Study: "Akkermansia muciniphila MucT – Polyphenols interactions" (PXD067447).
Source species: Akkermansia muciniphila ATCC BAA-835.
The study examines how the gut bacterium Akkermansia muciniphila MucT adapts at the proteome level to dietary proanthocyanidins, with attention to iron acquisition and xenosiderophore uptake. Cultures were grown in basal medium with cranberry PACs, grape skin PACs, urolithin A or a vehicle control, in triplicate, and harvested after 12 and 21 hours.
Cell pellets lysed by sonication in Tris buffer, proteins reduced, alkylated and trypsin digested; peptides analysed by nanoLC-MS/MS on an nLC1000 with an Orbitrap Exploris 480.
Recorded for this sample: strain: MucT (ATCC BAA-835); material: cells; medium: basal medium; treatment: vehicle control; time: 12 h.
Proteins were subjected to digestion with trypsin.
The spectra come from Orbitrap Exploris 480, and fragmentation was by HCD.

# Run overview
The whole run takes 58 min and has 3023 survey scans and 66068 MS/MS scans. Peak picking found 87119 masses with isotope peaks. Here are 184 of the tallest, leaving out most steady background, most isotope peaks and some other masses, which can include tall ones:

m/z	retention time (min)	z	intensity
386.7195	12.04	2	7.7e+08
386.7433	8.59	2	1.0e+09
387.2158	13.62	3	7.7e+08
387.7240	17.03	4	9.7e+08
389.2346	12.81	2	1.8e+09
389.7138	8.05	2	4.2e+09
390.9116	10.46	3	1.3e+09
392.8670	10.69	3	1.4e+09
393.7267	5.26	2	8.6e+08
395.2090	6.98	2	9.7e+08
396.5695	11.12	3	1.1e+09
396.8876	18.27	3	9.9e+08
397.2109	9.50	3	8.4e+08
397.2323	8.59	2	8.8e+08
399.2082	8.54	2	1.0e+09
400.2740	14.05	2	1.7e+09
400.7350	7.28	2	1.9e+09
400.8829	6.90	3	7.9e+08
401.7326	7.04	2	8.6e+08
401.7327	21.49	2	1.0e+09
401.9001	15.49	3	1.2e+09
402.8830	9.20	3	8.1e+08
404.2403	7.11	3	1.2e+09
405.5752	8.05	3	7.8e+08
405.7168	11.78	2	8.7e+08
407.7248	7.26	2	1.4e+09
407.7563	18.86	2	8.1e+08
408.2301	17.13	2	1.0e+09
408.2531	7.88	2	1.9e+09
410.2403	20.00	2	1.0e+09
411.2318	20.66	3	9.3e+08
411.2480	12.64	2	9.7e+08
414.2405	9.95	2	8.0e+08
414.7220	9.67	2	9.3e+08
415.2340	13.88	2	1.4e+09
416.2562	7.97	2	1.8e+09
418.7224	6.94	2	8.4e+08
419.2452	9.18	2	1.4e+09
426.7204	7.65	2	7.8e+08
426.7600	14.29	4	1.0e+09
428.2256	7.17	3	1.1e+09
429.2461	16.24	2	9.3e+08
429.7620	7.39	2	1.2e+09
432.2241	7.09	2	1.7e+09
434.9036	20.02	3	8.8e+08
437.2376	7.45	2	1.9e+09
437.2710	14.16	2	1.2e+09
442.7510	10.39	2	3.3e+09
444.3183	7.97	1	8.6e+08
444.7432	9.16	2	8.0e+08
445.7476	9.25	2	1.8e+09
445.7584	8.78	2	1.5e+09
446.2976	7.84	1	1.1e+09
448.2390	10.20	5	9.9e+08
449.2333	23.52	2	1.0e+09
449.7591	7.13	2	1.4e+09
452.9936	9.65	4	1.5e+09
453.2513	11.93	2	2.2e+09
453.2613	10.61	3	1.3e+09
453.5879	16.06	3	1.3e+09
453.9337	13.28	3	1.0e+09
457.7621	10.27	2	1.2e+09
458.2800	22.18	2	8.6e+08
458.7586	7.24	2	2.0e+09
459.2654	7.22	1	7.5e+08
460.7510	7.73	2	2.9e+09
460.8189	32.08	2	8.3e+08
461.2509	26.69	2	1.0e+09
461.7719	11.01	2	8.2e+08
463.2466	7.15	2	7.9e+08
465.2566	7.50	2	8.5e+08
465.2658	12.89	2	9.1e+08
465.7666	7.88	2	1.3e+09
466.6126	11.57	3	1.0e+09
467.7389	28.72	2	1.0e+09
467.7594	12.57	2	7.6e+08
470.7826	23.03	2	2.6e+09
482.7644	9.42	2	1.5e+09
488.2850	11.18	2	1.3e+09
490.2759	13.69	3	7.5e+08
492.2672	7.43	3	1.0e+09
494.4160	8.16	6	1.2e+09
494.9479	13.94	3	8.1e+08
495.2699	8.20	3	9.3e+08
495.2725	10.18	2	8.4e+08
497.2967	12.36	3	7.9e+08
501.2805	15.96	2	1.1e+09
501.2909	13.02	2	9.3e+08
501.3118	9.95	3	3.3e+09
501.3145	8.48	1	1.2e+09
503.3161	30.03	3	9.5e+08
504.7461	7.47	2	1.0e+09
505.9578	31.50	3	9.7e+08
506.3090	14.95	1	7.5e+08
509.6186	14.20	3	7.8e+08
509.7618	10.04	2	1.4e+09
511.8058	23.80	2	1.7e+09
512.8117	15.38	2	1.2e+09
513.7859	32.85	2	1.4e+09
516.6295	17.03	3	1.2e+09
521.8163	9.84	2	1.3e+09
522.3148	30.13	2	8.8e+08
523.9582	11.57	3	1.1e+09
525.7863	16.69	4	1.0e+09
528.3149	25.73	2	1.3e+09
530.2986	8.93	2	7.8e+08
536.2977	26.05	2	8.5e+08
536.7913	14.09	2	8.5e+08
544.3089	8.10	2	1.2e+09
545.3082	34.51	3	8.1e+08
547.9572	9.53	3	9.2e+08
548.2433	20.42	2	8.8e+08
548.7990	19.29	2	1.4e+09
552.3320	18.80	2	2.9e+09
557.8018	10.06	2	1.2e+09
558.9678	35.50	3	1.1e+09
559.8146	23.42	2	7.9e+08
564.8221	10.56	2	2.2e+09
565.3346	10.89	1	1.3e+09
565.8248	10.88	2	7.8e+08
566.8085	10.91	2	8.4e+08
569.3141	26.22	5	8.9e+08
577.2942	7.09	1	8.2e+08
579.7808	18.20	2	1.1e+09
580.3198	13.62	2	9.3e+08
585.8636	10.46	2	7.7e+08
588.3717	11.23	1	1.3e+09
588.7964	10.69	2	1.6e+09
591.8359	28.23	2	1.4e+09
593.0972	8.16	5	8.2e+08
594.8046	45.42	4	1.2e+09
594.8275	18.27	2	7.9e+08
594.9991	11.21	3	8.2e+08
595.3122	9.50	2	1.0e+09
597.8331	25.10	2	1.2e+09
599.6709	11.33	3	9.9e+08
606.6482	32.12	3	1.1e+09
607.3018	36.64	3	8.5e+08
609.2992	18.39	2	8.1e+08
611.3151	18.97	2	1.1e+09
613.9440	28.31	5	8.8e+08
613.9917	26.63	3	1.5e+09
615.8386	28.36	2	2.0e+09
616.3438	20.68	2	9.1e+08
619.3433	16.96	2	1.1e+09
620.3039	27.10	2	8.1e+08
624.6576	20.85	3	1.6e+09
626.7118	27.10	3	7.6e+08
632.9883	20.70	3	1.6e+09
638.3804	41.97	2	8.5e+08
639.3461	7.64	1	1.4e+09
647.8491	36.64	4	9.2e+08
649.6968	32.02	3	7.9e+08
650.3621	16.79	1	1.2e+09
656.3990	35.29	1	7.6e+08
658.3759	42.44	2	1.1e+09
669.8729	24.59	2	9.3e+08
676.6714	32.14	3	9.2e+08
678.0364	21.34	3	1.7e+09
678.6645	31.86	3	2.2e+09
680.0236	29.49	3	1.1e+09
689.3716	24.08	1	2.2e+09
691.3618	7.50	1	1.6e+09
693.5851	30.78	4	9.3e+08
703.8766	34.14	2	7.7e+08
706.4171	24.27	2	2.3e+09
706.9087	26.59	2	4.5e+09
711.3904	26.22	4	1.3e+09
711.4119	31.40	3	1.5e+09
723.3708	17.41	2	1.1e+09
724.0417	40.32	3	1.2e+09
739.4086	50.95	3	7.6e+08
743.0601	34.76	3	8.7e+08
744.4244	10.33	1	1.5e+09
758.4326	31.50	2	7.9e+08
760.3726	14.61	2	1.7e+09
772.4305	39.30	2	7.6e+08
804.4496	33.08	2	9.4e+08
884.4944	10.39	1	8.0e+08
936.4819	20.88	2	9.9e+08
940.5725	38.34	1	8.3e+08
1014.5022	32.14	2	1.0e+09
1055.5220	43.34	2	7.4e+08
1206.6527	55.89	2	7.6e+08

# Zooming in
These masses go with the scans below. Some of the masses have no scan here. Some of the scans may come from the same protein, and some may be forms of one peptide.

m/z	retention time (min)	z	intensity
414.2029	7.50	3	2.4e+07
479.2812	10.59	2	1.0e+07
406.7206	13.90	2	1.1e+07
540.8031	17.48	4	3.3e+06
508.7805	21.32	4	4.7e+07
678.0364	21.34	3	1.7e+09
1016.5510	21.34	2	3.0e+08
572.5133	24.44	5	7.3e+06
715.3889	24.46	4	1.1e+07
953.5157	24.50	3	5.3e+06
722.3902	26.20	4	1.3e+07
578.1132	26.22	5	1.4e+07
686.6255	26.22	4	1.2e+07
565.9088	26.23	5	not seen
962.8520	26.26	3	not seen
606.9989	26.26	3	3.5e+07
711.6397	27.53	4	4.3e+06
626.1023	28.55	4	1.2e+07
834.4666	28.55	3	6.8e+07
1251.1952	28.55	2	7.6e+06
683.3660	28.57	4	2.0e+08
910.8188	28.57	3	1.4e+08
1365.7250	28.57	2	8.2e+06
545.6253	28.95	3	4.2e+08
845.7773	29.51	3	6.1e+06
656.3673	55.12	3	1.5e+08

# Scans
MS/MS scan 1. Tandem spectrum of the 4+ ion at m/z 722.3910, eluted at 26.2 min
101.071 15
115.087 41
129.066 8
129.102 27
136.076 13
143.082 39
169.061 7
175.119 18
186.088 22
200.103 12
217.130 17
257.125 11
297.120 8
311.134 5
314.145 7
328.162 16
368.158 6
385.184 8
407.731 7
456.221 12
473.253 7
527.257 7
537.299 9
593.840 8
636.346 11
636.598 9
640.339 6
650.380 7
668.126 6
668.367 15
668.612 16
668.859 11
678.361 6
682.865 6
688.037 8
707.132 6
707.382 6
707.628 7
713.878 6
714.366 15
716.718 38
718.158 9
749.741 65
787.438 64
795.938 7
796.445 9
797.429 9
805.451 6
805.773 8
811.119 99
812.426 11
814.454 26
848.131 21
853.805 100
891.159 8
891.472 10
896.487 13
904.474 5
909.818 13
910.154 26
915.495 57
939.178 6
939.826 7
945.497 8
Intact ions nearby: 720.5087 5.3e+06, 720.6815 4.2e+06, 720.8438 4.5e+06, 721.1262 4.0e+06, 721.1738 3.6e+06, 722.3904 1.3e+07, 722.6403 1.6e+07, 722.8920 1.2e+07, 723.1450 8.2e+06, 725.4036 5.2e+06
Possible peptides: {"AAGQQAIVSNREAGYALIKMPSGEIRR": "99%"}
From: Large ribosomal subunit protein uL2 (rplB, B2UMT7)
Peak assignments:
* 175.12 = y1
* 814.45 = y7
* 407.73 = y7^2
* 945.50 = y8
* 473.25 = y8^2
* 537.30 = y9^2
* 593.84 = y10^2
* 650.38 = y11^2
* 795.94 = y14^2
* 716.72 = y19^3
* 749.74 = y20^3
* 787.44 = y21^3
* 811.12 = y22^3
* 853.81 = y23^3
* 896.49 = y24^3
* 915.50 = y25^3
* 939.18 = y26^3
* 143.08 = b2
* 200.10 = b3
* 328.16 = b4
* 456.22 = b5
* 527.26 = b6
* 640.34 = b7
* 796.45 = y7-H2O
* 797.43 = y7-NH3
* 311.13 = b4-NH3
* 115.09 = a2
* 129.07 = AG internal
* 186.09 = GQ internal
* 257.13 = QQ internal
* 314.15 = GQQ internal
* 385.18 = AGQQ internal
* 101.07 = immonium Q
* 136.08 = immonium Y

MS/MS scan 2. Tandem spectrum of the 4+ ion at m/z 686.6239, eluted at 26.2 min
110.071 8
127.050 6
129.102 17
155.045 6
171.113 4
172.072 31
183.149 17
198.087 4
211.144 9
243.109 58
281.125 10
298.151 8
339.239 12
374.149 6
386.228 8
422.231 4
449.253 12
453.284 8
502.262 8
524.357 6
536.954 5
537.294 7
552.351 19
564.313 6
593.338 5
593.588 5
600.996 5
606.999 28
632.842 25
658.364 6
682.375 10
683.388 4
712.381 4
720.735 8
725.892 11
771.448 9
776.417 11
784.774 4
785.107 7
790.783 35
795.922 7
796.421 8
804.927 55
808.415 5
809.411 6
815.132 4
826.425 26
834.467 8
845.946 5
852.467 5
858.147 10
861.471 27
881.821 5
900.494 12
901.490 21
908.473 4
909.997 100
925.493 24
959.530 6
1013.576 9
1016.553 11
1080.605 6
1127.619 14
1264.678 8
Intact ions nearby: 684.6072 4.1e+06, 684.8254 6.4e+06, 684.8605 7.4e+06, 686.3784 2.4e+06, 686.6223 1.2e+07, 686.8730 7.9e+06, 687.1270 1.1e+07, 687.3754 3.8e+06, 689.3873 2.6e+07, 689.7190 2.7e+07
Possible peptides: {"GNAMPLKNVPLGTSVHNIEIRPGSGGK": "99%"}
From: Large ribosomal subunit protein uL2 (rplB, B2UMT7)
Peak assignments:
* 502.26 = y6
* 658.36 = y7
* 771.45 = y8
* 386.23 = y8^2
* 900.49 = y9
* 1013.58 = y10
* 1127.62 = y11
* 564.31 = y11^2
* 1264.68 = y12
* 632.84 = y12^2
* 422.23 = y12^3
* 682.38 = y13^2
* 725.89 = y14^2
* 776.42 = y15^2
* 804.93 = y16^2
* 536.95 = y16^3
* 861.47 = y17^2
* 910.00 = y18^2
* 607.00 = y18^3
* 959.53 = y19^2
* 1016.55 = y20^2
* 1080.61 = y21^2
* 720.74 = y21^3
* 790.78 = y23^3
* 834.47 = y24^3
* 858.15 = y25^3
* 172.07 = b2
* 243.11 = b3
* 374.15 = b4
* 712.38 = b7
* 826.43 = b8
* 925.49 = b9
* 129.10 = y1-H2O
* 795.92 = y16-H2O^2
* 796.42 = y16-NH3^2
* 852.47 = y17-H2O^2
* 901.49 = y18-NH3^2
* 155.05 = b2-NH3
* 808.42 = b8-H2O
* 908.47 = b9-NH3
* 171.11 = LG internal
* 183.15 = PL-CO internal
* 211.14 = PL internal
* 339.24 = PLK internal
* 453.28 = PLKN internal
* 552.35 = PLKNV internal
* 110.07 = immonium H

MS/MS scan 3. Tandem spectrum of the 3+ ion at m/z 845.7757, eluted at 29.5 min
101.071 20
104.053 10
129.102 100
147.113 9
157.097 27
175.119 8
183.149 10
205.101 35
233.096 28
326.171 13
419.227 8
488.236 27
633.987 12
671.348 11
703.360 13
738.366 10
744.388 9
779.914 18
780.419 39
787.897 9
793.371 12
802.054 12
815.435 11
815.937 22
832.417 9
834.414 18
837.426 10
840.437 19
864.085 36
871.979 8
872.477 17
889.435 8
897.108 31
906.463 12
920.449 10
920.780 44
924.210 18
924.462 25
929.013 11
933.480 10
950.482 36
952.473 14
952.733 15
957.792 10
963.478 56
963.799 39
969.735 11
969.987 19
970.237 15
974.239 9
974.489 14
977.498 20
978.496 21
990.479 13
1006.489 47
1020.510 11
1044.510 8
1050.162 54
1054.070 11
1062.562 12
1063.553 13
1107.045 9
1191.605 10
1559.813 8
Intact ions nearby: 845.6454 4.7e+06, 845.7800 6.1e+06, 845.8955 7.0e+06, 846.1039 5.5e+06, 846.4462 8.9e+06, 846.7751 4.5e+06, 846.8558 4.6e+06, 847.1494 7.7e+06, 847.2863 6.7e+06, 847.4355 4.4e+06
Possible peptides: {"DGEKSYILAPTGLQVGMKVESGQK": "90%"}
From: Large ribosomal subunit protein uL2 (rplB, B2UMT7)
Peak assignments:
* 147.11 = y1
* 419.23 = y4
* 963.48 = y9
* 1062.56 = y10
* 779.91 = y15^2
* 871.98 = y17^2
* 793.37 = b7
* 906.46 = b8
* 977.50 = b9
* 815.44 = b16^2
* 129.10 = y1-H2O
* 889.44 = b8-NH3
* 101.07 = immonium Q
* 104.05 = immonium M
* 815.94 = b16^2 13C
* 872.48 = y17^2 13C
* 978.50 = b9 13C

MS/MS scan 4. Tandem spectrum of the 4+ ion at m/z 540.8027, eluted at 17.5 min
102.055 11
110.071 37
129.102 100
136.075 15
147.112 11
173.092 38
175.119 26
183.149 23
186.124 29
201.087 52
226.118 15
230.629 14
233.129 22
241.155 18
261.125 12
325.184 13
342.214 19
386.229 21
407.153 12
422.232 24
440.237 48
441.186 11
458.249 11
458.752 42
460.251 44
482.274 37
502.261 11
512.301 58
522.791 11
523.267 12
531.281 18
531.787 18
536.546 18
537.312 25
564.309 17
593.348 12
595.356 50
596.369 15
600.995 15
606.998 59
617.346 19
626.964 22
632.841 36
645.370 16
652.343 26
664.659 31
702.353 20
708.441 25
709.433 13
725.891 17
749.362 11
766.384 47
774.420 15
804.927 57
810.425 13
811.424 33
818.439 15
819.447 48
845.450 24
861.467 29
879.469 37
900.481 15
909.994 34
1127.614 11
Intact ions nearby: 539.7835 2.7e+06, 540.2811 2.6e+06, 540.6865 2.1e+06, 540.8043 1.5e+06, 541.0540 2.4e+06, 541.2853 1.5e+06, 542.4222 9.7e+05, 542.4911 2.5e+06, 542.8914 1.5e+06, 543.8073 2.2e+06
Relative to scan 2, the neutral mass is about 583.28 Da lighter. Recurring here: that scan's y11^2, y12^2, y12^3, y14^2, y16^2, y17^2, y18^2 and y18^3. Shifted by that mass: that scan's b9 to 342.21 (b3 here).
Possible peptides: {"KNVPLGTSVHNIEIRPGSGGK": "99%"}
From: Large ribosomal subunit protein uL2 (rplB, B2UMT7)
Peak assignments:
* 147.11 = y1
* 502.26 = y6
* 386.23 = y8^2
* 900.48 = y9
* 1127.61 = y11
* 564.31 = y11^2
* 632.84 = y12^2
* 422.23 = y12^3
* 725.89 = y14^2
* 804.93 = y16^2
* 861.47 = y17^2
* 909.99 = y18^2
* 607.00 = y18^3
* 342.21 = b3
* 129.10 = y1-H2O
* 186.12 = y2-H2O
* 226.12 = b2-NH3
* 325.18 = b3-NH3
* 536.55 = precursor-NH3^4
* 102.06 = immonium E
* 110.07 = immonium H

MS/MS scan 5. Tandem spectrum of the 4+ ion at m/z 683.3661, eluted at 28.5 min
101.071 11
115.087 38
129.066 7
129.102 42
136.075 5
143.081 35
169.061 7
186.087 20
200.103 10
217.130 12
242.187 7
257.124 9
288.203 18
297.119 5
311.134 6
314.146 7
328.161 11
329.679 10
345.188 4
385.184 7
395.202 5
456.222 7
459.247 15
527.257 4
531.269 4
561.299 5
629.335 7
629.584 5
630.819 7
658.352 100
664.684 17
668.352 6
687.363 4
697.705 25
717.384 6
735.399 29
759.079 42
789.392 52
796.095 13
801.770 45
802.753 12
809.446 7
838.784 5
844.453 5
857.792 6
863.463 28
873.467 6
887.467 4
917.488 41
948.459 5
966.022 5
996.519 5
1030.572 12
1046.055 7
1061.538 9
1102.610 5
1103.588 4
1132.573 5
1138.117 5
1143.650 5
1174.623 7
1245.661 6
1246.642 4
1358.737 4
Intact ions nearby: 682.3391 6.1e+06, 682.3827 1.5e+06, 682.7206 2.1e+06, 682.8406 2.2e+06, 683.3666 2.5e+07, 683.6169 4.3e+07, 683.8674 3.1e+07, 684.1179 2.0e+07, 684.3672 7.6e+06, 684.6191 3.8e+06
Against scan 1, the neutral mass is about 156.10 Da lighter. Shared peaks include that scan's b2, b3, b4, b5 and b6. Shifted by that mass, divided by the ion's charge: scan 1's y7 to 658.35 (y6 here), y7^2 to 329.68 (y6^2 here), y8 to 789.39 (y7 here), y8^2 to 395.20 (y7^2 here), y9^2 to 459.25 (y8^2 here).
Possible peptides: {"AAGQQAIVSNREAGYALIKMPSGEIR": "99%"}
From: Large ribosomal subunit protein uL2 (rplB, B2UMT7)
Peak assignments:
* 288.20 = y2
* 561.30 = y5
* 658.35 = y6
* 329.68 = y6^2
* 789.39 = y7
* 395.20 = y7^2
* 917.49 = y8
* 459.25 = y8^2
* 1030.57 = y9
* 1143.65 = y10
* 996.52 = y18^2
* 664.68 = y18^3
* 1046.06 = y19^2
* 697.71 = y19^3
* 735.40 = y20^3
* 1138.12 = y21^2
* 759.08 = y21^3
* 801.77 = y22^3
* 844.45 = y23^3
* 863.46 = y24^3
* 143.08 = b2
* 200.10 = b3
* 328.16 = b4
* 456.22 = b5
* 527.26 = b6
* 887.47 = y16-NH3^2
* 311.13 = b4-NH3
* 115.09 = a2
* 129.07 = AG internal
* 186.09 = GQ internal
* 242.19 = IK internal
* 257.12 = QQ internal
* 314.15 = GQQ internal
* 385.18 = AGQQ internal
* 101.07 = immonium Q
* 136.08 = immonium Y

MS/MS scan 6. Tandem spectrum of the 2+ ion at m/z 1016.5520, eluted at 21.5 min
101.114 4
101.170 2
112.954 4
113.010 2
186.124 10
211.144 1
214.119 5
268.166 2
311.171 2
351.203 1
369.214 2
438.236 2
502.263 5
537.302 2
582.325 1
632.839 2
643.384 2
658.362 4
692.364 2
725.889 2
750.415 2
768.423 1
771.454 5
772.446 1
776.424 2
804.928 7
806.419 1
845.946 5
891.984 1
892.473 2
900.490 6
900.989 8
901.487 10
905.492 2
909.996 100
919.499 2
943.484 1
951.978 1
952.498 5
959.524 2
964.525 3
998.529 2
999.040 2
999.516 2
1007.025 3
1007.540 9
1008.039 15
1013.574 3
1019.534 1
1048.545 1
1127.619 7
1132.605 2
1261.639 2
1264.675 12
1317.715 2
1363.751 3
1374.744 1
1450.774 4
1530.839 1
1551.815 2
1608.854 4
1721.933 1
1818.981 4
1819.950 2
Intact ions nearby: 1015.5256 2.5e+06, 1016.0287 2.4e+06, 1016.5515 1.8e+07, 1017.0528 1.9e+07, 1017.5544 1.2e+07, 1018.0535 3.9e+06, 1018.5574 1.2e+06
Against scan 4, the neutral mass is about 128.09 Da lighter. Shared peaks include scan 4's y6, y9, y11, y12^2, y14^2, y16^2 and y18^2. Moved by the same mass: scan 4's b3 to 214.12 (b2 here).
Possible peptides: {"NVPLGTSVHNIEIRPGSGGK": "99%"}
From: Large ribosomal subunit protein uL2 (rplB, B2UMT7)
Peak assignments:
* 502.26 = y6
* 658.36 = y7
* 771.45 = y8
* 900.49 = y9
* 1013.57 = y10
* 1127.62 = y11
* 1264.68 = y12
* 632.84 = y12^2
* 1363.75 = y13
* 1450.77 = y14
* 725.89 = y14^2
* 1551.82 = y15
* 776.42 = y15^2
* 1608.85 = y16
* 804.93 = y16^2
* 1721.93 = y17
* 1818.98 = y18
* 910.00 = y18^2
* 959.52 = y19^2
* 214.12 = b2
* 311.17 = b3
* 582.33 = b6
* 768.42 = b8
* 905.49 = b9
* 1019.53 = b10
* 1132.61 = b11
* 1261.64 = b12
* 1374.74 = b13
* 1530.84 = b14
* 943.48 = b19^2
* 900.99 = y18-H2O^2
* 901.49 = y18-NH3^2
* 750.42 = b8-H2O
* 186.12 = a2
* 1007.54 = precursor-H2O^2
* 1008.04 = precursor-NH3^2
* 211.14 = PL internal
* 268.17 = PLG internal
* 369.21 = PLGT internal

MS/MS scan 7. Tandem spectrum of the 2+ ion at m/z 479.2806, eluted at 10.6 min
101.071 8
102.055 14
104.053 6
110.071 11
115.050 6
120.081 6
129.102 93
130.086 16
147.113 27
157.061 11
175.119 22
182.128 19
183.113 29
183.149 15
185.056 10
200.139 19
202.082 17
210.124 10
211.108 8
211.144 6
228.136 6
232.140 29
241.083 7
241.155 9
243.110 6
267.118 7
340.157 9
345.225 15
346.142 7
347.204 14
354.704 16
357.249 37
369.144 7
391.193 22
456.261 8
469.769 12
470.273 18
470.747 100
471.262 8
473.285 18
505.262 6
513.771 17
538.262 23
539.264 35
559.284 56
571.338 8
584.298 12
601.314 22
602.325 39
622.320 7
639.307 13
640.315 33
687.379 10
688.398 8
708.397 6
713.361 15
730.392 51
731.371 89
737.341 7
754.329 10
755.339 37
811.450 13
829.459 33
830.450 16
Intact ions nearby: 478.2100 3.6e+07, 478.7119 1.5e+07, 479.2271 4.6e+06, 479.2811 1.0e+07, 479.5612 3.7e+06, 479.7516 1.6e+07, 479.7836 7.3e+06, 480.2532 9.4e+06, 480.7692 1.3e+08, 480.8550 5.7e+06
Possible peptides: {"KVGNAMPLK": "99%"}
From: Large ribosomal subunit protein uL2 (rplB, B2UMT7)
Peak assignments:
* 147.11 = y1
* 357.25 = y3
* 730.39 = y7
* 829.46 = y8
* 470.27 = b5
* 601.31 = b6
* 811.45 = b8
* 129.10 = y1-H2O
* 130.09 = y1-NH3
* 471.26 = y4-NH3
* 713.36 = y7-NH3
* 211.14 = b2-NH3
* 104.05 = immonium M

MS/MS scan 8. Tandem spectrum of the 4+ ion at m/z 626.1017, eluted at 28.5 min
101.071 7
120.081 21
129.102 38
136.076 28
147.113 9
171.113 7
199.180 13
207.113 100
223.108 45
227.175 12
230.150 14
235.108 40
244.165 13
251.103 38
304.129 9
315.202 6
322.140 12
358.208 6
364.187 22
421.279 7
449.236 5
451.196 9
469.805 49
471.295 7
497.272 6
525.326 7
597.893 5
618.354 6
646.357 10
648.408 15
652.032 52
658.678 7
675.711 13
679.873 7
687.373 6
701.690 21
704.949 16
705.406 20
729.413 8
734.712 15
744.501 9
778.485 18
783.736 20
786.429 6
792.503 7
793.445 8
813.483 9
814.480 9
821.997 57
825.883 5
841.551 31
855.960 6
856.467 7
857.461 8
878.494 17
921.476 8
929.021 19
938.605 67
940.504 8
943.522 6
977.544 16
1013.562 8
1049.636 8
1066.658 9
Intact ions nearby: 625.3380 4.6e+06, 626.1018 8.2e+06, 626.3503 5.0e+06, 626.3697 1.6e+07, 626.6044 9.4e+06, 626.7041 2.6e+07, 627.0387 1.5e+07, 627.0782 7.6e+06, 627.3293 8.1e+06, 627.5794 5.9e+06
Possible peptides: {"SYILAPTGLQVGMKVESGQKVAPK": "99%"}
From: Large ribosomal subunit protein uL2 (rplB, B2UMT7)
Peak assignments:
* 147.11 = y1
* 244.17 = y2
* 315.20 = y3
* 814.48 = y8
* 943.52 = y9
* 679.87 = y13^2
* 729.41 = y14^2
* 793.45 = y15^2
* 878.49 = y17^2
* 929.02 = y18^2
* 977.54 = y19^2
* 652.03 = y19^3
* 675.71 = y20^3
* 251.10 = b2
* 364.19 = b3
* 129.10 = y1-H2O
* 223.11 = a2
* 497.27 = PTGLQ internal
* 101.07 = immonium Q
* 136.08 = immonium Y
Looks chimeric with: SFSFITKQPPGSVLLKK (3+, m/z 626.37): b2 235.11, b3 322.14, y7 744.50, y8 841.55, y9 938.61, y10 1066.66

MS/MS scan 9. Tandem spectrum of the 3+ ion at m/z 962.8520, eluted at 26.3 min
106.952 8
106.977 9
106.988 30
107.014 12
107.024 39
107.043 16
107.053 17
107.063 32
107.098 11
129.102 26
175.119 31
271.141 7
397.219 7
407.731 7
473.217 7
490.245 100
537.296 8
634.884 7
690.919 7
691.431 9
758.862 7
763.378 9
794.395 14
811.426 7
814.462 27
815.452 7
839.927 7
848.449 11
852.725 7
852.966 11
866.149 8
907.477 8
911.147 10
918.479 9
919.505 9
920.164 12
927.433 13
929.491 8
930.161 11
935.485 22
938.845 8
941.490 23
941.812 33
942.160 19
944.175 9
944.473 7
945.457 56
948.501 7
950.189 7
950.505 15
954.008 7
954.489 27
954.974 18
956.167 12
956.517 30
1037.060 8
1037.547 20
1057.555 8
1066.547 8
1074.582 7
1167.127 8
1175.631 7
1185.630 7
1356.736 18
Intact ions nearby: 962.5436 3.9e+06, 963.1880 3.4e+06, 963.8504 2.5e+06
Same neutral mass as scan 1, at another charge and at about the same time. Recurring here: scan 1's y1, y7, y7^2 and y9^2.
Possible peptides: {"AAGQQAIVSNREAGYALIKMPSGEIRR": "60%"}
From: Large ribosomal subunit protein uL2 (rplB, B2UMT7), if the peptide is right
Peak assignments:
* 175.12 = y1
* 814.46 = y7
* 407.73 = y7^2
* 537.30 = y9^2
* 1074.58 = y19^2
* 794.40 = b16^2
* 907.48 = b18^2
* 1037.06 = b20^2
* 1356.74 = b26^2

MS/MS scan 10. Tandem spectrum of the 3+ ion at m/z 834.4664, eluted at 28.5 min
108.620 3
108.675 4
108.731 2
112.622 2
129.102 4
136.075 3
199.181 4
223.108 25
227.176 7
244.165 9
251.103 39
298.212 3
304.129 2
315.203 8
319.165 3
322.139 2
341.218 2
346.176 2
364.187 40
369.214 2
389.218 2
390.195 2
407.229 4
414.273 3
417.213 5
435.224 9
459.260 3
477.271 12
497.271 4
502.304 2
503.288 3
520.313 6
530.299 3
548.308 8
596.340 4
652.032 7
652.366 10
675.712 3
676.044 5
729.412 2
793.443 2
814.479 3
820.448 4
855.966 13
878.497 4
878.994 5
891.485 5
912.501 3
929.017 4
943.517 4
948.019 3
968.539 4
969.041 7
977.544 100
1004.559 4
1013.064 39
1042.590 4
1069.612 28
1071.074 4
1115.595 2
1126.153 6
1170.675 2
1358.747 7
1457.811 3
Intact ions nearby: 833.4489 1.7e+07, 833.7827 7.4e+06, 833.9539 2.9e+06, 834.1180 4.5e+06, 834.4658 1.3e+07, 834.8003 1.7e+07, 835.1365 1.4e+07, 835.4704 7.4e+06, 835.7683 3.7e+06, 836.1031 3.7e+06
The same neutral mass as scan 8, in a different charge state and at about the same time. Recurring here: that scan's y3, y8, y9, y14^2, y15^2, y17^2, y18^2 and y19^2.
Possible peptides: {"SYILAPTGLQVGMKVESGQKVAPK": "99%"}
From: Large ribosomal subunit protein uL2 (rplB, B2UMT7)
Peak assignments:
* 244.17 = y2
* 315.20 = y3
* 414.27 = y4
* 814.48 = y8
* 943.52 = y9
* 1042.59 = y10
* 1170.68 = y11
* 1358.75 = y13
* 1457.81 = y14
* 729.41 = y14^2
* 793.44 = y15^2
* 878.50 = y17^2
* 929.02 = y18^2
* 977.54 = y19^2
* 1013.06 = y20^2
* 1069.61 = y21^2
* 1126.15 = y22^2
* 251.10 = b2
* 364.19 = b3
* 477.27 = b4
* 548.31 = b5
* 129.10 = y1-H2O
* 968.54 = y19-H2O^2
* 346.18 = b3-H2O
* 459.26 = b4-H2O
* 530.30 = b5-H2O
* 223.11 = a2
* 520.31 = a5
* 199.18 = IL-CO internal
* 227.18 = IL internal
* 298.21 = ILA internal
* 341.22 = LQV internal
* 369.21 = PTGL internal
* 497.27 = PTGLQ internal
* 596.34 = PTGLQV internal
* 136.08 = immonium Y
* 878.99 = y17^2 13C
* 969.04 = y19-H2O^2 13C

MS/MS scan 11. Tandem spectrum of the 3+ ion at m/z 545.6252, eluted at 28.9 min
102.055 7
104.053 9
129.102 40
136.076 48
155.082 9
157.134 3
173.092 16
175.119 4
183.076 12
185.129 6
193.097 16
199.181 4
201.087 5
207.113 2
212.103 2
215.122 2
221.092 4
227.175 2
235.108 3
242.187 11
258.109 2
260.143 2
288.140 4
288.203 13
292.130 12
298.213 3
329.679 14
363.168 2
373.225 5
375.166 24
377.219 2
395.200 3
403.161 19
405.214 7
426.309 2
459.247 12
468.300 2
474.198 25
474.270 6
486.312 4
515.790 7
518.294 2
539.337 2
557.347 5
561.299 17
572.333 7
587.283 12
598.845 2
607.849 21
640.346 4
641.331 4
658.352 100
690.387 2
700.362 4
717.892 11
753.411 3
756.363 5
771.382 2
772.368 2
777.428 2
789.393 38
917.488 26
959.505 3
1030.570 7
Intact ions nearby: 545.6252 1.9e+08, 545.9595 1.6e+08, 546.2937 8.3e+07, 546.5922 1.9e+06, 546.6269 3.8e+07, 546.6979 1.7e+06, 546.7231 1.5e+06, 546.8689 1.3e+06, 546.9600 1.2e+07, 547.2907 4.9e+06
Relative to scan 5, the neutral mass is about 1095.58 Da lighter. The peaks in common include that scan's y5, y6, y6^2, y7, y7^2, y8, y8^2 and y9.
Possible peptides: {"EAGYALIKMPSGEIR": "99%"}
From: Large ribosomal subunit protein uL2 (rplB, B2UMT7)
Peak assignments:
* 175.12 = y1
* 288.20 = y2
* 474.27 = y4
* 561.30 = y5
* 658.35 = y6
* 329.68 = y6^2
* 789.39 = y7
* 395.20 = y7^2
* 917.49 = y8
* 459.25 = y8^2
* 1030.57 = y9
* 515.79 = y9^2
* 572.33 = y10^2
* 607.85 = y11^2
* 717.89 = y13^2
* 753.41 = y14^2
* 201.09 = b2
* 258.11 = b3
* 640.35 = y6-H2O
* 641.33 = y6-NH3
* 771.38 = y7-H2O
* 772.37 = y7-NH3
* 598.85 = y11-H2O^2
* 183.08 = b2-H2O
* 403.16 = b4-H2O
* 474.20 = b5-H2O
* 587.28 = b6-H2O
* 700.36 = b7-H2O
* 959.51 = b9-H2O
* 102.06 = a1
* 173.09 = a2
* 157.13 = AL-CO internal
* 185.13 = AL internal
* 193.10 = GY-CO internal
* 199.18 = LI-CO internal
* 207.11 = YA-CO internal
* 221.09 = GY internal
* 227.18 = LI internal
* 235.11 = YA internal
* 242.19 = IK internal
* 260.14 = KM internal
* 292.13 = AGY internal
* 298.21 = ALI internal
* 363.17 = AGYA internal
* 373.23 = IKM internal
* 405.21 = GYAL internal
* 426.31 = ALIK internal
* 486.31 = LIKM internal
* 104.05 = immonium M
* 136.08 = immonium Y

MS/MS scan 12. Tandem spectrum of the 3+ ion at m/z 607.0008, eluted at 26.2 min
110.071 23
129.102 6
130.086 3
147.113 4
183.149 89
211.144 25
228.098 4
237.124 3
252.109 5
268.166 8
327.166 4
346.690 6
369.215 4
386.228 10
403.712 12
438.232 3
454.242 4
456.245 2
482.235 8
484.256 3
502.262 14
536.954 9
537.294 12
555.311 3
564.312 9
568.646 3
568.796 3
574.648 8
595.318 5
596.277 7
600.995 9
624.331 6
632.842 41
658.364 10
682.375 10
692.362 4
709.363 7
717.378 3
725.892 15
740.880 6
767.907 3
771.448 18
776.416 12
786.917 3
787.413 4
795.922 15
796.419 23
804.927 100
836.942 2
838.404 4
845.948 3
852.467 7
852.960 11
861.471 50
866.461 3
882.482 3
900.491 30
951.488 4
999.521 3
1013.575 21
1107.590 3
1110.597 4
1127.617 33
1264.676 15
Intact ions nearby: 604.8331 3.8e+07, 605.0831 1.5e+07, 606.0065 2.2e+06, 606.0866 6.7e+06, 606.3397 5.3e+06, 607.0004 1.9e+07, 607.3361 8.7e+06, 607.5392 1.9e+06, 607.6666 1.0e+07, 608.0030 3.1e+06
Relative to scan 6, the neutral mass is about 213.11 Da lighter. Recurring here: that scan's y9, y10, y11, y12, y12^2, y14^2, y15^2 and y16^2. Shifted by that mass, divided by the ion's charge: that scan's b6 to 369.22 (b4 here), b8 to 555.31 (b6 here), b19^2 to 836.94 (b17^2 here).
Possible peptides: {"PLGTSVHNIEIRPGSGGK": "99%"}
From: Large ribosomal subunit protein uL2 (rplB, B2UMT7)
Peak assignments:
* 147.11 = y1
* 502.26 = y6
* 658.36 = y7
* 771.45 = y8
* 386.23 = y8^2
* 900.49 = y9
* 1013.58 = y10
* 1127.62 = y11
* 564.31 = y11^2
* 1264.68 = y12
* 632.84 = y12^2
* 682.38 = y13^2
* 725.89 = y14^2
* 776.42 = y15^2
* 804.93 = y16^2
* 536.95 = y16^3
* 861.47 = y17^2
* 574.65 = y17^3
* 211.14 = b2
* 268.17 = b3
* 369.22 = b4
* 456.25 = b5
* 555.31 = b6
* 346.69 = b7^2
* 403.71 = b8^2
* 836.94 = b17^2
* 129.10 = y1-H2O
* 130.09 = y1-NH3
* 484.26 = y6-H2O
* 882.48 = y9-H2O
* 1110.60 = y11-NH3
* 624.33 = y12-NH3^2
* 717.38 = y14-NH3^2
* 767.91 = y15-NH3^2
* 795.92 = y16-H2O^2
* 796.42 = y16-NH3^2
* 852.47 = y17-H2O^2
* 852.96 = y17-NH3^2
* 438.23 = b5-H2O
* 183.15 = a2
* 601.00 = precursor-H2O^3
* 252.11 = HN internal
* 110.07 = immonium H

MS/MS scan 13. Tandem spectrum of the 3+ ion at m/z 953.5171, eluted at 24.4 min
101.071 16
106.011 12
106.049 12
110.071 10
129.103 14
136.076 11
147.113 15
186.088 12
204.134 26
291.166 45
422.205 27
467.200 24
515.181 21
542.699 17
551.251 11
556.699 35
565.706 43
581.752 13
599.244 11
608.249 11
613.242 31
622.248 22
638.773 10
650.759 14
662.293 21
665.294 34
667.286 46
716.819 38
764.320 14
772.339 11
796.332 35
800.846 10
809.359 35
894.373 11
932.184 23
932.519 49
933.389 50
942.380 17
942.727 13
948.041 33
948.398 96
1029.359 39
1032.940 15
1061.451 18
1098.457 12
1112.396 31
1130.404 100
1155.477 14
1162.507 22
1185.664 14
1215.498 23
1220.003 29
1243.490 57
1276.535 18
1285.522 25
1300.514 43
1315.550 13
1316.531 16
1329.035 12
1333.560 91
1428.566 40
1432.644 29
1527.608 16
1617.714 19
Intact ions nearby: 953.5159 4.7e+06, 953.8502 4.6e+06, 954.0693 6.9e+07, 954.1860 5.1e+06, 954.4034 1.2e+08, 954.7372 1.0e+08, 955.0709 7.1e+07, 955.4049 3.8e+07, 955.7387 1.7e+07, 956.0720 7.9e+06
Possible peptides: {"VGNAM[+15.9949]PLKNVPLGTSVHNIEIRPGSGGK": "60%"}
From: Large ribosomal subunit protein uL2 (rplB, B2UMT7), if the peptide is right
Peak assignments:
* 147.11 = y1
* 204.13 = y2
* 1185.66 = y23^2
* 129.10 = a2
* 932.18 = precursor-CH4SO^3
* 110.07 = immonium H
* 932.52 = precursor-CH4SO^3 13C

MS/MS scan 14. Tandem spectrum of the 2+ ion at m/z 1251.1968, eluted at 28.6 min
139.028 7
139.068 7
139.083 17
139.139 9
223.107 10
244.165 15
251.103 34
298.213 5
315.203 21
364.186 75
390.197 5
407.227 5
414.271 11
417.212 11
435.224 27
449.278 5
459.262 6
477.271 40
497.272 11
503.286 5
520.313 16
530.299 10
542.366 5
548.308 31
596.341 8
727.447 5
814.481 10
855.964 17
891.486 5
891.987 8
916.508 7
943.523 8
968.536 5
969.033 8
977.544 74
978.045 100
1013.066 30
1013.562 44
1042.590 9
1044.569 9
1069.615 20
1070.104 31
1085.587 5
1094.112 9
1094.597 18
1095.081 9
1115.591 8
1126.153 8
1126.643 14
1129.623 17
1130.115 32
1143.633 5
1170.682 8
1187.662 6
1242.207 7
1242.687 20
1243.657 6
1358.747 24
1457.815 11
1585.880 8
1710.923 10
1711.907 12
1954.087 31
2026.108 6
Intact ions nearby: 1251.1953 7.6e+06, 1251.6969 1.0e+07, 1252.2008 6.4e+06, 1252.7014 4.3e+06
The same neutral mass as scan 8, at another charge and at about the same time. Recurring here: that scan's b2, b3, y2, y3, y8, y9 and y19^2.
Possible peptides: {"SYILAPTGLQVGMKVESGQKVAPK": "99%"}
From: Large ribosomal subunit protein uL2 (rplB, B2UMT7)
Peak assignments:
* 244.17 = y2
* 315.20 = y3
* 414.27 = y4
* 542.37 = y5
* 727.45 = y7
* 814.48 = y8
* 943.52 = y9
* 1042.59 = y10
* 1170.68 = y11
* 1358.75 = y13
* 1457.82 = y14
* 1585.88 = y15
* 1954.09 = y19
* 977.54 = y19^2
* 1013.07 = y20^2
* 1069.62 = y21^2
* 1126.15 = y22^2
* 251.10 = b2
* 364.19 = b3
* 477.27 = b4
* 548.31 = b5
* 916.51 = b9
* 1044.57 = b10
* 1143.63 = b11
* 1129.62 = b22^2
* 968.54 = y19-H2O^2
* 969.03 = y19-NH3^2
* 459.26 = b4-H2O
* 530.30 = b5-H2O
* 1085.59 = b21-NH3^2
* 223.11 = a2
* 449.28 = a4
* 520.31 = a5
* 1242.69 = precursor-NH3^2
* 298.21 = ILA internal
* 497.27 = PTGLQ internal
* 596.34 = PTGLQV internal
* 978.05 = y19^2 13C
* 1013.56 = y20^2 13C
* 1130.12 = b22^2 13C

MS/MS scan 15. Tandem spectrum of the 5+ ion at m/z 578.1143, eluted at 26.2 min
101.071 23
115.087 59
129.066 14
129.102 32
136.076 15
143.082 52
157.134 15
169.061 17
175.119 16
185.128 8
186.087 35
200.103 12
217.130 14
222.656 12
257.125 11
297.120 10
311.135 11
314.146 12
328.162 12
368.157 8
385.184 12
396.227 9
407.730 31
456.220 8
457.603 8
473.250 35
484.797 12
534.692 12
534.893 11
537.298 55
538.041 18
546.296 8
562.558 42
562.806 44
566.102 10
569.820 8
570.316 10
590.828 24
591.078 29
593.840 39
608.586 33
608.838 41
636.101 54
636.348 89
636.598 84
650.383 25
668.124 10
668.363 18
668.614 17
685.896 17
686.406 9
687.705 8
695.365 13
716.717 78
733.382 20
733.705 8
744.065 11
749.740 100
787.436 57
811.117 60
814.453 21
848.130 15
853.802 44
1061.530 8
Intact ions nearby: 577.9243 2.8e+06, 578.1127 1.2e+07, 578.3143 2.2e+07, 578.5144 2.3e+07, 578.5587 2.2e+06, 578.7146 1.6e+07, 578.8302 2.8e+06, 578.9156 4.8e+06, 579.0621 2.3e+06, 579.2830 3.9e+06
The same neutral mass as scan 1, at another charge and at about the same time. Shared peaks include that scan's y9^2, y10^2, y11^2, y19^3, y20^3, y21^3, y22^3 and y23^3.
Possible peptides: {"AAGQQAIVSNREAGYALIKMPSGEIRR": "99%"}
From: Large ribosomal subunit protein uL2 (rplB, B2UMT7)
Peak assignments:
* 175.12 = y1
* 222.66 = y3^2
* 814.45 = y7
* 407.73 = y7^2
* 473.25 = y8^2
* 537.30 = y9^2
* 593.84 = y10^2
* 396.23 = y10^3
* 650.38 = y11^2
* 685.90 = y12^2
* 457.60 = y12^3
* 687.71 = y18^3
* 716.72 = y19^3
* 749.74 = y20^3
* 787.44 = y21^3
* 811.12 = y22^3
* 853.80 = y23^3
* 143.08 = b2
* 200.10 = b3
* 328.16 = b4
* 456.22 = b5
* 311.14 = b4-NH3
* 115.09 = a2
* 129.07 = AG internal
* 157.13 = AI-CO internal
* 185.13 = AI internal
* 186.09 = GQ internal
* 257.13 = QQ internal
* 314.15 = GQQ internal
* 385.18 = AGQQ internal
* 101.07 = immonium Q
* 136.08 = immonium Y

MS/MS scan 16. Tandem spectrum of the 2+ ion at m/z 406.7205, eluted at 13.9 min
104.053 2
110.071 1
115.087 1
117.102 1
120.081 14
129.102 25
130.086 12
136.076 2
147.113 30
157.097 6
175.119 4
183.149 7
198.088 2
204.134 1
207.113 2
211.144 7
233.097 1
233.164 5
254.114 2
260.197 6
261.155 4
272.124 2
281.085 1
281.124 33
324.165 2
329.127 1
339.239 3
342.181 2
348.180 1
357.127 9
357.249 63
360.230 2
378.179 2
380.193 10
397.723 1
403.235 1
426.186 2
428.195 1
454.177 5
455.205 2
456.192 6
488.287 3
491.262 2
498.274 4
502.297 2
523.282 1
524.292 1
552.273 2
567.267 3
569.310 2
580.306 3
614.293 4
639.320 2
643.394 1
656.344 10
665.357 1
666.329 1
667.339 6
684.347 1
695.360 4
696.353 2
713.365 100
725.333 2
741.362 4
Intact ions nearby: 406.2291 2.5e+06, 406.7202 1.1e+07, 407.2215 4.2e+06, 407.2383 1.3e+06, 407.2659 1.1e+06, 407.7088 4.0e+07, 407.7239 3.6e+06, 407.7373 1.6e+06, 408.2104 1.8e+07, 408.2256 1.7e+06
Against scan 7, this peptide measures about 145.12 Da lighter. Shared peaks include that scan's y1 and y3. Shifted by that mass: that scan's b6 to 456.19 (b5 here), b8 to 666.33 (b7 here).
Possible peptides: {"VGN[-17.0265]AMPLK": "70%"}
From: Large ribosomal subunit protein uL2 (rplB, B2UMT7), if the peptide is right
Peak assignments:
* 147.11 = y1
* 260.20 = y2
* 357.25 = y3
* 488.29 = y4
* 656.34 = y6
* 713.37 = y7
* 157.10 = b2
* 254.11 = b3
* 456.19 = b5
* 666.33 = b7
* 130.09 = y1-NH3
* 339.24 = y3-H2O
* 639.32 = y6-NH3
* 129.10 = a2
* 428.20 = a5
* 183.15 = PL-CO internal
* 211.14 = PL internal
* 104.05 = immonium M

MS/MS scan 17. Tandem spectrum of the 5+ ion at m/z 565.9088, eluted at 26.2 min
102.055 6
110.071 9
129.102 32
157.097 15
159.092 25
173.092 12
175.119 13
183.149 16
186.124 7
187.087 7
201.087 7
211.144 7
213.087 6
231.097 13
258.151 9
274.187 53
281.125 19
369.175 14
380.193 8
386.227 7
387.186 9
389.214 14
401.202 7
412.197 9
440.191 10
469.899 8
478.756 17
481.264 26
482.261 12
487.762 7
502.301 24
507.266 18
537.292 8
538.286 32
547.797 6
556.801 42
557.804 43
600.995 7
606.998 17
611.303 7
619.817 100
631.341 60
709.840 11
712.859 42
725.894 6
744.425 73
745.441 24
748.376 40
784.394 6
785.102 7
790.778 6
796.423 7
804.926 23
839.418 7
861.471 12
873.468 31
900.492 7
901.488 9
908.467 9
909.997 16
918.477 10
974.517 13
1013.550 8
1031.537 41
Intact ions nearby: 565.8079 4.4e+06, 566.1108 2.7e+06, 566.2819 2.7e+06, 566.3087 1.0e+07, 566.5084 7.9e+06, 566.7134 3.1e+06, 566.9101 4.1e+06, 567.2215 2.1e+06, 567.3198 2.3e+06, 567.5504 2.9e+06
Possible peptides: {"VGN[-17.0265]AMPLKNVPLGTSVHNIEIRPGSGGK": "20%", "VGNAMPLKN[-17.0265]VPLGTSVHNIEIRPGSGGK": "20%"}
From: Large ribosomal subunit protein uL2 (rplB, B2UMT7), if the peptide is right
Peak assignments for the first candidate:
* 386.23 = y8^2
* 900.49 = y9
* 725.89 = y14^2
* 804.93 = y16^2
* 861.47 = y17^2
* 910.00 = y18^2
* 607.00 = y18^3
* 790.78 = y23^3
* 157.10 = b2
* 908.47 = b9
* 186.12 = y2-H2O
* 796.42 = y16-NH3^2
* 901.49 = y18-NH3^2
* 129.10 = a2
* 102.06 = immonium E
* 110.07 = immonium H

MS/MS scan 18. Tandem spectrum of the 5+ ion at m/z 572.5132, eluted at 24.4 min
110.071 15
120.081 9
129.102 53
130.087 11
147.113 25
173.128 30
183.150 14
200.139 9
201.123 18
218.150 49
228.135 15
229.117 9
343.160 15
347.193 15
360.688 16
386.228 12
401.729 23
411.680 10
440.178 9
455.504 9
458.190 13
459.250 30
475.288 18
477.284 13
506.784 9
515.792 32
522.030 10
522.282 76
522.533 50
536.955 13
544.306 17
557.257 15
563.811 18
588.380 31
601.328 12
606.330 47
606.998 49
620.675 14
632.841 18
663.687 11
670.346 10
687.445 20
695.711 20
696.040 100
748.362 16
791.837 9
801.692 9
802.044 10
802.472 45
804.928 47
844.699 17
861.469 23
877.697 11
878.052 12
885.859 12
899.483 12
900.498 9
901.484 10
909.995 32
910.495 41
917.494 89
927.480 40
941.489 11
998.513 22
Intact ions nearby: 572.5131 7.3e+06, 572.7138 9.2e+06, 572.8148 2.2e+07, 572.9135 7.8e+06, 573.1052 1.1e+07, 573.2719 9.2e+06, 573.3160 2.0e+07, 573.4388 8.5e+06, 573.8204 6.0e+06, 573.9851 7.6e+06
Compared with scan 2, the neutral mass is about 115.06 Da heavier. The peaks in common include that scan's y8^2, y9, y12^2, y16^2, y16^3, y17^2, y18^2 and y18^3. Shifted by that mass: that scan's b8 to 941.49 (b9 here).
Possible peptides: {"VGNAM[+15.9949]PLKNVPLGTSVHNIEIRPGSGGK": "90%"}
From: Large ribosomal subunit protein uL2 (rplB, B2UMT7)
Peak assignments:
* 147.11 = y1
* 386.23 = y8^2
* 900.50 = y9
* 632.84 = y12^2
* 804.93 = y16^2
* 536.96 = y16^3
* 861.47 = y17^2
* 910.00 = y18^2
* 607.00 = y18^3
* 901.48 = y26^3
* 941.49 = b9
* 130.09 = y1-NH3
* 129.10 = a2
* 110.07 = immonium H
* 910.50 = y18^2 13C
Looks chimeric with: GGIDDVLKEAK (2+, m/z 572.82): y2 218.15, b3 228.14, b4 343.16, y3 347.19, b5 458.19, y4 475.29, b6 557.26, b7 670.35, y6 687.45, y7 802.47, y8 917.49, b9 927.48, b10 998.51

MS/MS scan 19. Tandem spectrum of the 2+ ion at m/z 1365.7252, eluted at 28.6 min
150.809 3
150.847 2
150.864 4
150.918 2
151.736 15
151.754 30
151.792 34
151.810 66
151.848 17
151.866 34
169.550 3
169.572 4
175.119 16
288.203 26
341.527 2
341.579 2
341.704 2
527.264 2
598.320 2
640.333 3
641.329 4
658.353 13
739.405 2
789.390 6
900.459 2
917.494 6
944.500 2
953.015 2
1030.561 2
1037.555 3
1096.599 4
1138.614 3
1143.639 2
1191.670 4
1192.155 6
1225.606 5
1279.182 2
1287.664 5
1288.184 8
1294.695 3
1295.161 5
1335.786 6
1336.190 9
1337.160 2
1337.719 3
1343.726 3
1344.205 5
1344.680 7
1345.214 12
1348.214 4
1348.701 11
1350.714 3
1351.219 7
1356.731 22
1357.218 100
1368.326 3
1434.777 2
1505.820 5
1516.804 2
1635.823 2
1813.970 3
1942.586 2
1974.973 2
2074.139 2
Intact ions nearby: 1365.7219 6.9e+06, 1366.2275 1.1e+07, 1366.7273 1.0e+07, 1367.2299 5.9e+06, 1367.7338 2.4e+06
Same neutral mass as scan 5, at another charge and at about the same time. Shared peaks include scan 5's b6, y2, y6, y7, y8, y9 and y10.
Possible peptides: {"AAGQQAIVSNREAGYALIKMPSGEIR": "99%"}
From: Large ribosomal subunit protein uL2 (rplB, B2UMT7)
Peak assignments:
* 175.12 = y1
* 288.20 = y2
* 658.35 = y6
* 789.39 = y7
* 917.49 = y8
* 1030.56 = y9
* 1143.64 = y10
* 1434.78 = y13
* 1505.82 = y14
* 953.02 = y17^2
* 1294.70 = y24^2
* 527.26 = b6
* 640.33 = b7
* 739.41 = b8
* 1096.60 = b11
* 1225.61 = b12
* 1813.97 = b18
* 641.33 = y6-NH3
* 900.46 = y8-NH3
* 944.50 = y17-NH3^2
* 1974.97 = y18-NH3
* 1037.56 = y19-NH3^2
* 1356.73 = precursor-H2O^2
* 1357.22 = precursor-NH3^2

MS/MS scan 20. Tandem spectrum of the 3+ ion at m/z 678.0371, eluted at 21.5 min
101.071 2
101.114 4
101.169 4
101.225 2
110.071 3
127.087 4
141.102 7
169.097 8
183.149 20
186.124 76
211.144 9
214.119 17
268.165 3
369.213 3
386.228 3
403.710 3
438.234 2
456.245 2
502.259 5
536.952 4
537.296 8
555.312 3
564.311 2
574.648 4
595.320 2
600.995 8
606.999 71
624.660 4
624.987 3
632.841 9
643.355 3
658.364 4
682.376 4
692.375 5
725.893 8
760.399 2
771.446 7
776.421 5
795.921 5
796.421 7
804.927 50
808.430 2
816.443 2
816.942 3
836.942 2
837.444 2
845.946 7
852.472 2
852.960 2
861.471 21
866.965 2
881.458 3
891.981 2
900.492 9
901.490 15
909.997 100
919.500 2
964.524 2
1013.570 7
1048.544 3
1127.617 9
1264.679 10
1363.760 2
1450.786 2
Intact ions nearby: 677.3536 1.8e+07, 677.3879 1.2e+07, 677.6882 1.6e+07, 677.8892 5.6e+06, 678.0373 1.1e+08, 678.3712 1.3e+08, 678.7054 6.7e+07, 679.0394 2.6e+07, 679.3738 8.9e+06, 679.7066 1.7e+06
Same neutral mass as scan 6, in a different charge state and at about the same time. Recurring here: scan 6's y11, y12, y12^2, y14, y14^2, y15^2, y16^2 and y18^2.
Possible peptides: {"NVPLGTSVHNIEIRPGSGGK": "99%"}
From: Large ribosomal subunit protein uL2 (rplB, B2UMT7)
Peak assignments:
* 502.26 = y6
* 658.36 = y7
* 771.45 = y8
* 386.23 = y8^2
* 900.49 = y9
* 1013.57 = y10
* 1127.62 = y11
* 564.31 = y11^2
* 1264.68 = y12
* 632.84 = y12^2
* 682.38 = y13^2
* 1450.79 = y14
* 725.89 = y14^2
* 776.42 = y15^2
* 804.93 = y16^2
* 861.47 = y17^2
* 574.65 = y17^3
* 910.00 = y18^2
* 607.00 = y18^3
* 214.12 = b2
* 555.31 = y11-H2O^2
* 795.92 = y16-H2O^2
* 796.42 = y16-NH3^2
* 852.47 = y17-H2O^2
* 852.96 = y17-NH3^2
* 901.49 = y18-NH3^2
* 186.12 = a2
* 183.15 = PL-CO internal
* 211.14 = PL internal
* 268.17 = PLG internal
* 369.21 = PLGT internal
* 456.25 = PLGTS internal
* 110.07 = immonium H

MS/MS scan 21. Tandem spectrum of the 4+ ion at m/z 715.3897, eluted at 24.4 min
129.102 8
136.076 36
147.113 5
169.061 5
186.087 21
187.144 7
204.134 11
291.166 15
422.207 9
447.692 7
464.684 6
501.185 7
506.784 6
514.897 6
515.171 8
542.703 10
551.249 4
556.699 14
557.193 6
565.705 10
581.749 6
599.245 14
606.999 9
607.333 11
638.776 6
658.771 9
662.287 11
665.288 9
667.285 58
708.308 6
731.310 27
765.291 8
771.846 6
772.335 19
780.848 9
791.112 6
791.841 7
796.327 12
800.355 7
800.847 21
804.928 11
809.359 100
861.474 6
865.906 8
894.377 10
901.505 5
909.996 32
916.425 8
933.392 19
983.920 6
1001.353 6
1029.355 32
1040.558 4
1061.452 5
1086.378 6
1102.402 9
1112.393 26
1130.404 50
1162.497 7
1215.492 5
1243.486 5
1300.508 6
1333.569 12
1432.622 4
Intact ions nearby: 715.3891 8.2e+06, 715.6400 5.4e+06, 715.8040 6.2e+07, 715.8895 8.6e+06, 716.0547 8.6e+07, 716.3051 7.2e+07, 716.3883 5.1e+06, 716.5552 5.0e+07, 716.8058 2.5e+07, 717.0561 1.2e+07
The same neutral mass as scan 18, at another charge and at about the same time. Shared peaks include that scan's y1, y16^2, y17^2, y18^2 and y18^3.
Possible peptides: {"VGNAM[+15.9949]PLKNVPLGTSVHNIEIRPGSGGK": "60%"}
From: Large ribosomal subunit protein uL2 (rplB, B2UMT7), if the peptide is right
Peak assignments:
* 147.11 = y1
* 204.13 = y2
* 804.93 = y16^2
* 861.47 = y17^2
* 910.00 = y18^2
* 607.00 = y18^3
* 1040.56 = b10
* 129.10 = a2
* 607.33 = y18^3 13C

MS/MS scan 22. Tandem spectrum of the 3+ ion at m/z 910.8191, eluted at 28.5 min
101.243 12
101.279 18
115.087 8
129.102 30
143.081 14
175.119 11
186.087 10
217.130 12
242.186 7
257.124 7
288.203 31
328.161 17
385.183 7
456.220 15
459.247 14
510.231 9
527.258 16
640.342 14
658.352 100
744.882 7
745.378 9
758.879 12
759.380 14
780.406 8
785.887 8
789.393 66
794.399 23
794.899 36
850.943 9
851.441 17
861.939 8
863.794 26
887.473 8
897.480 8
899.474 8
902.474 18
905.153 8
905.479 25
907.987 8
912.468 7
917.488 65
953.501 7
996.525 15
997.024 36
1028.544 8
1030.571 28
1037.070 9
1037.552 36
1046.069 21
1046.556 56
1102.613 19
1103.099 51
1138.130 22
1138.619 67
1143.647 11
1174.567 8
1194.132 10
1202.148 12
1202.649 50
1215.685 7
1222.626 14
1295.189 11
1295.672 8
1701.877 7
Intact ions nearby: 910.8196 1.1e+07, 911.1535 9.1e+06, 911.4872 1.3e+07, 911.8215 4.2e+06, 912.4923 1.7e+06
Same neutral mass as scan 5, at another charge and at about the same time. Shared peaks include that scan's y2, y6, y7, y8, y8^2, y9, y10 and y18^2.
Possible peptides: {"AAGQQAIVSNREAGYALIKMPSGEIR": "99%"}
From: Large ribosomal subunit protein uL2 (rplB, B2UMT7)
Peak assignments:
* 175.12 = y1
* 288.20 = y2
* 658.35 = y6
* 789.39 = y7
* 917.49 = y8
* 459.25 = y8^2
* 1030.57 = y9
* 1143.65 = y10
* 996.53 = y18^2
* 1202.15 = y22^2
* 143.08 = b2
* 328.16 = b4
* 456.22 = b5
* 527.26 = b6
* 640.34 = b7
* 758.88 = b15^2
* 794.40 = b16^2
* 850.94 = b17^2
* 899.47 = y8-H2O
* 887.47 = y16-NH3^2
* 510.23 = b6-NH3
* 785.89 = b16-NH3^2
* 1028.54 = b20-NH3^2
* 115.09 = a2
* 186.09 = GQ internal
* 242.19 = IK internal
* 257.12 = QQ internal
* 385.18 = AGQQ internal
* 759.38 = b15^2 13C
* 794.90 = b16^2 13C
* 851.44 = b17^2 13C
* 997.02 = y18^2 13C

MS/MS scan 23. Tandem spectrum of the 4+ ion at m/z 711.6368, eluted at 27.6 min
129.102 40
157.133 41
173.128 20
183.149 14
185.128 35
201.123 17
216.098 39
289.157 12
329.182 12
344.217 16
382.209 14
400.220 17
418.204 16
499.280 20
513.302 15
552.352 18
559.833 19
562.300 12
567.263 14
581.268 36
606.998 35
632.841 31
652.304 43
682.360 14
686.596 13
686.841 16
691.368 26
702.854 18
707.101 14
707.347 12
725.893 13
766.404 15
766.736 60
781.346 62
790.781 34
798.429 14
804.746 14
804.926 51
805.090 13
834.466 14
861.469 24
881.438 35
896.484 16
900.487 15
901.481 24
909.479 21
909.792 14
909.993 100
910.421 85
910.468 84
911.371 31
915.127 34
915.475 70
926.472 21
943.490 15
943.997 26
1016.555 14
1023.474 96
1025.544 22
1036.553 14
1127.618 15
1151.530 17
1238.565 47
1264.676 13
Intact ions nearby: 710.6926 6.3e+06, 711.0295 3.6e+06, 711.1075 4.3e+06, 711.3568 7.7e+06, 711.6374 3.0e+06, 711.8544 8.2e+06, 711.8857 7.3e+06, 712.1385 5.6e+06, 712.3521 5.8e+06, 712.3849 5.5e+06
Compared with scan 18, the neutral mass is about 15.01 Da lighter. Shared peaks include that scan's y9, y12^2, y16^2, y17^2, y18^2 and y18^3. Shifted by that mass, divided by the ion's charge: scan 18's b9 to 926.47, y26^3 to 896.48.
Possible peptides: {"VGN[+0.9840]AMPLKNVPLGTSVHNIEIRPGSGGK": "70%", "VGNAMPLKN[+0.9840]VPLGTSVHNIEIRPGSGGK": "10%"}
From: Large ribosomal subunit protein uL2 (rplB, B2UMT7), if the peptide is right
Peak assignments for the first candidate:
* 900.49 = y9
* 1127.62 = y11
* 1264.68 = y12
* 632.84 = y12^2
* 725.89 = y14^2
* 804.93 = y16^2
* 861.47 = y17^2
* 909.99 = y18^2
* 607.00 = y18^3
* 1016.56 = y20^2
* 790.78 = y23^3
* 834.47 = y24^3
* 896.48 = y26^3
* 926.47 = b9
* 1025.54 = b10
* 901.48 = y18-NH3^2
* 129.10 = a2
* 552.35 = PLKNV internal

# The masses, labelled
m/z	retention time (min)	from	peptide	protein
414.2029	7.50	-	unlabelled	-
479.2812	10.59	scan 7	KVGNAMPLK	rplB
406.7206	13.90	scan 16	VGN[-17.0265]AMPLK (uncertain)	rplB, if the peptide is right
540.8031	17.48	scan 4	KNVPLGTSVHNIEIRPGSGGK	rplB
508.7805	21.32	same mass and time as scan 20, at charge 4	NVPLGTSVHNIEIRPGSGGK	rplB
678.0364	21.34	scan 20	NVPLGTSVHNIEIRPGSGGK	rplB
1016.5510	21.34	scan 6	NVPLGTSVHNIEIRPGSGGK	rplB
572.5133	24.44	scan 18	VGNAM[+15.9949]PLKNVPLGTSVHNIEIRPGSGGK	rplB
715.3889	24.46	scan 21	VGNAM[+15.9949]PLKNVPLGTSVHNIEIRPGSGGK (uncertain)	rplB, if the peptide is right
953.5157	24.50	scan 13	VGNAM[+15.9949]PLKNVPLGTSVHNIEIRPGSGGK (uncertain)	rplB, if the peptide is right
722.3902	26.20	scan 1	AAGQQAIVSNREAGYALIKMPSGEIRR	rplB
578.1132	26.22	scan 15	AAGQQAIVSNREAGYALIKMPSGEIRR	rplB
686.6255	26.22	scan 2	GNAMPLKNVPLGTSVHNIEIRPGSGGK	rplB
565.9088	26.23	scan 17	VGN[-17.0265]AMPLKNVPLGTSVHNIEIRPGSGGK (only a guess)	rplB, if the peptide is right
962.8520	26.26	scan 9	AAGQQAIVSNREAGYALIKMPSGEIRR (uncertain)	rplB, if the peptide is right
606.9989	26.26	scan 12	PLGTSVHNIEIRPGSGGK	rplB
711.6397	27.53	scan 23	VGN[+0.9840]AMPLKNVPLGTSVHNIEIRPGSGGK (uncertain)	rplB, if the peptide is right
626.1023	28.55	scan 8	SYILAPTGLQVGMKVESGQKVAPK	rplB
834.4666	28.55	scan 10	SYILAPTGLQVGMKVESGQKVAPK	rplB
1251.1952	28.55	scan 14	SYILAPTGLQVGMKVESGQKVAPK	rplB
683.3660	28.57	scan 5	AAGQQAIVSNREAGYALIKMPSGEIR	rplB
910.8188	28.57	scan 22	AAGQQAIVSNREAGYALIKMPSGEIR	rplB
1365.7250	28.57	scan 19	AAGQQAIVSNREAGYALIKMPSGEIR	rplB
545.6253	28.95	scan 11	EAGYALIKMPSGEIR	rplB
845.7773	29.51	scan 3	DGEKSYILAPTGLQVGMKVESGQK	rplB
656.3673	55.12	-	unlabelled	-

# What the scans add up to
- Scans 1, 2, 3, 4, 5, 6, 7, 8, 10, 11, 12, 14, 15, 18, 19, 20 and 22: 11 peptides of Large ribosomal subunit protein uL2 (rplB, B2UMT7). These scans cover residues 98-153 and 157-183 of its 278 residues. Scans 9, 13, 16, 17, 21 and 23 may belong here too.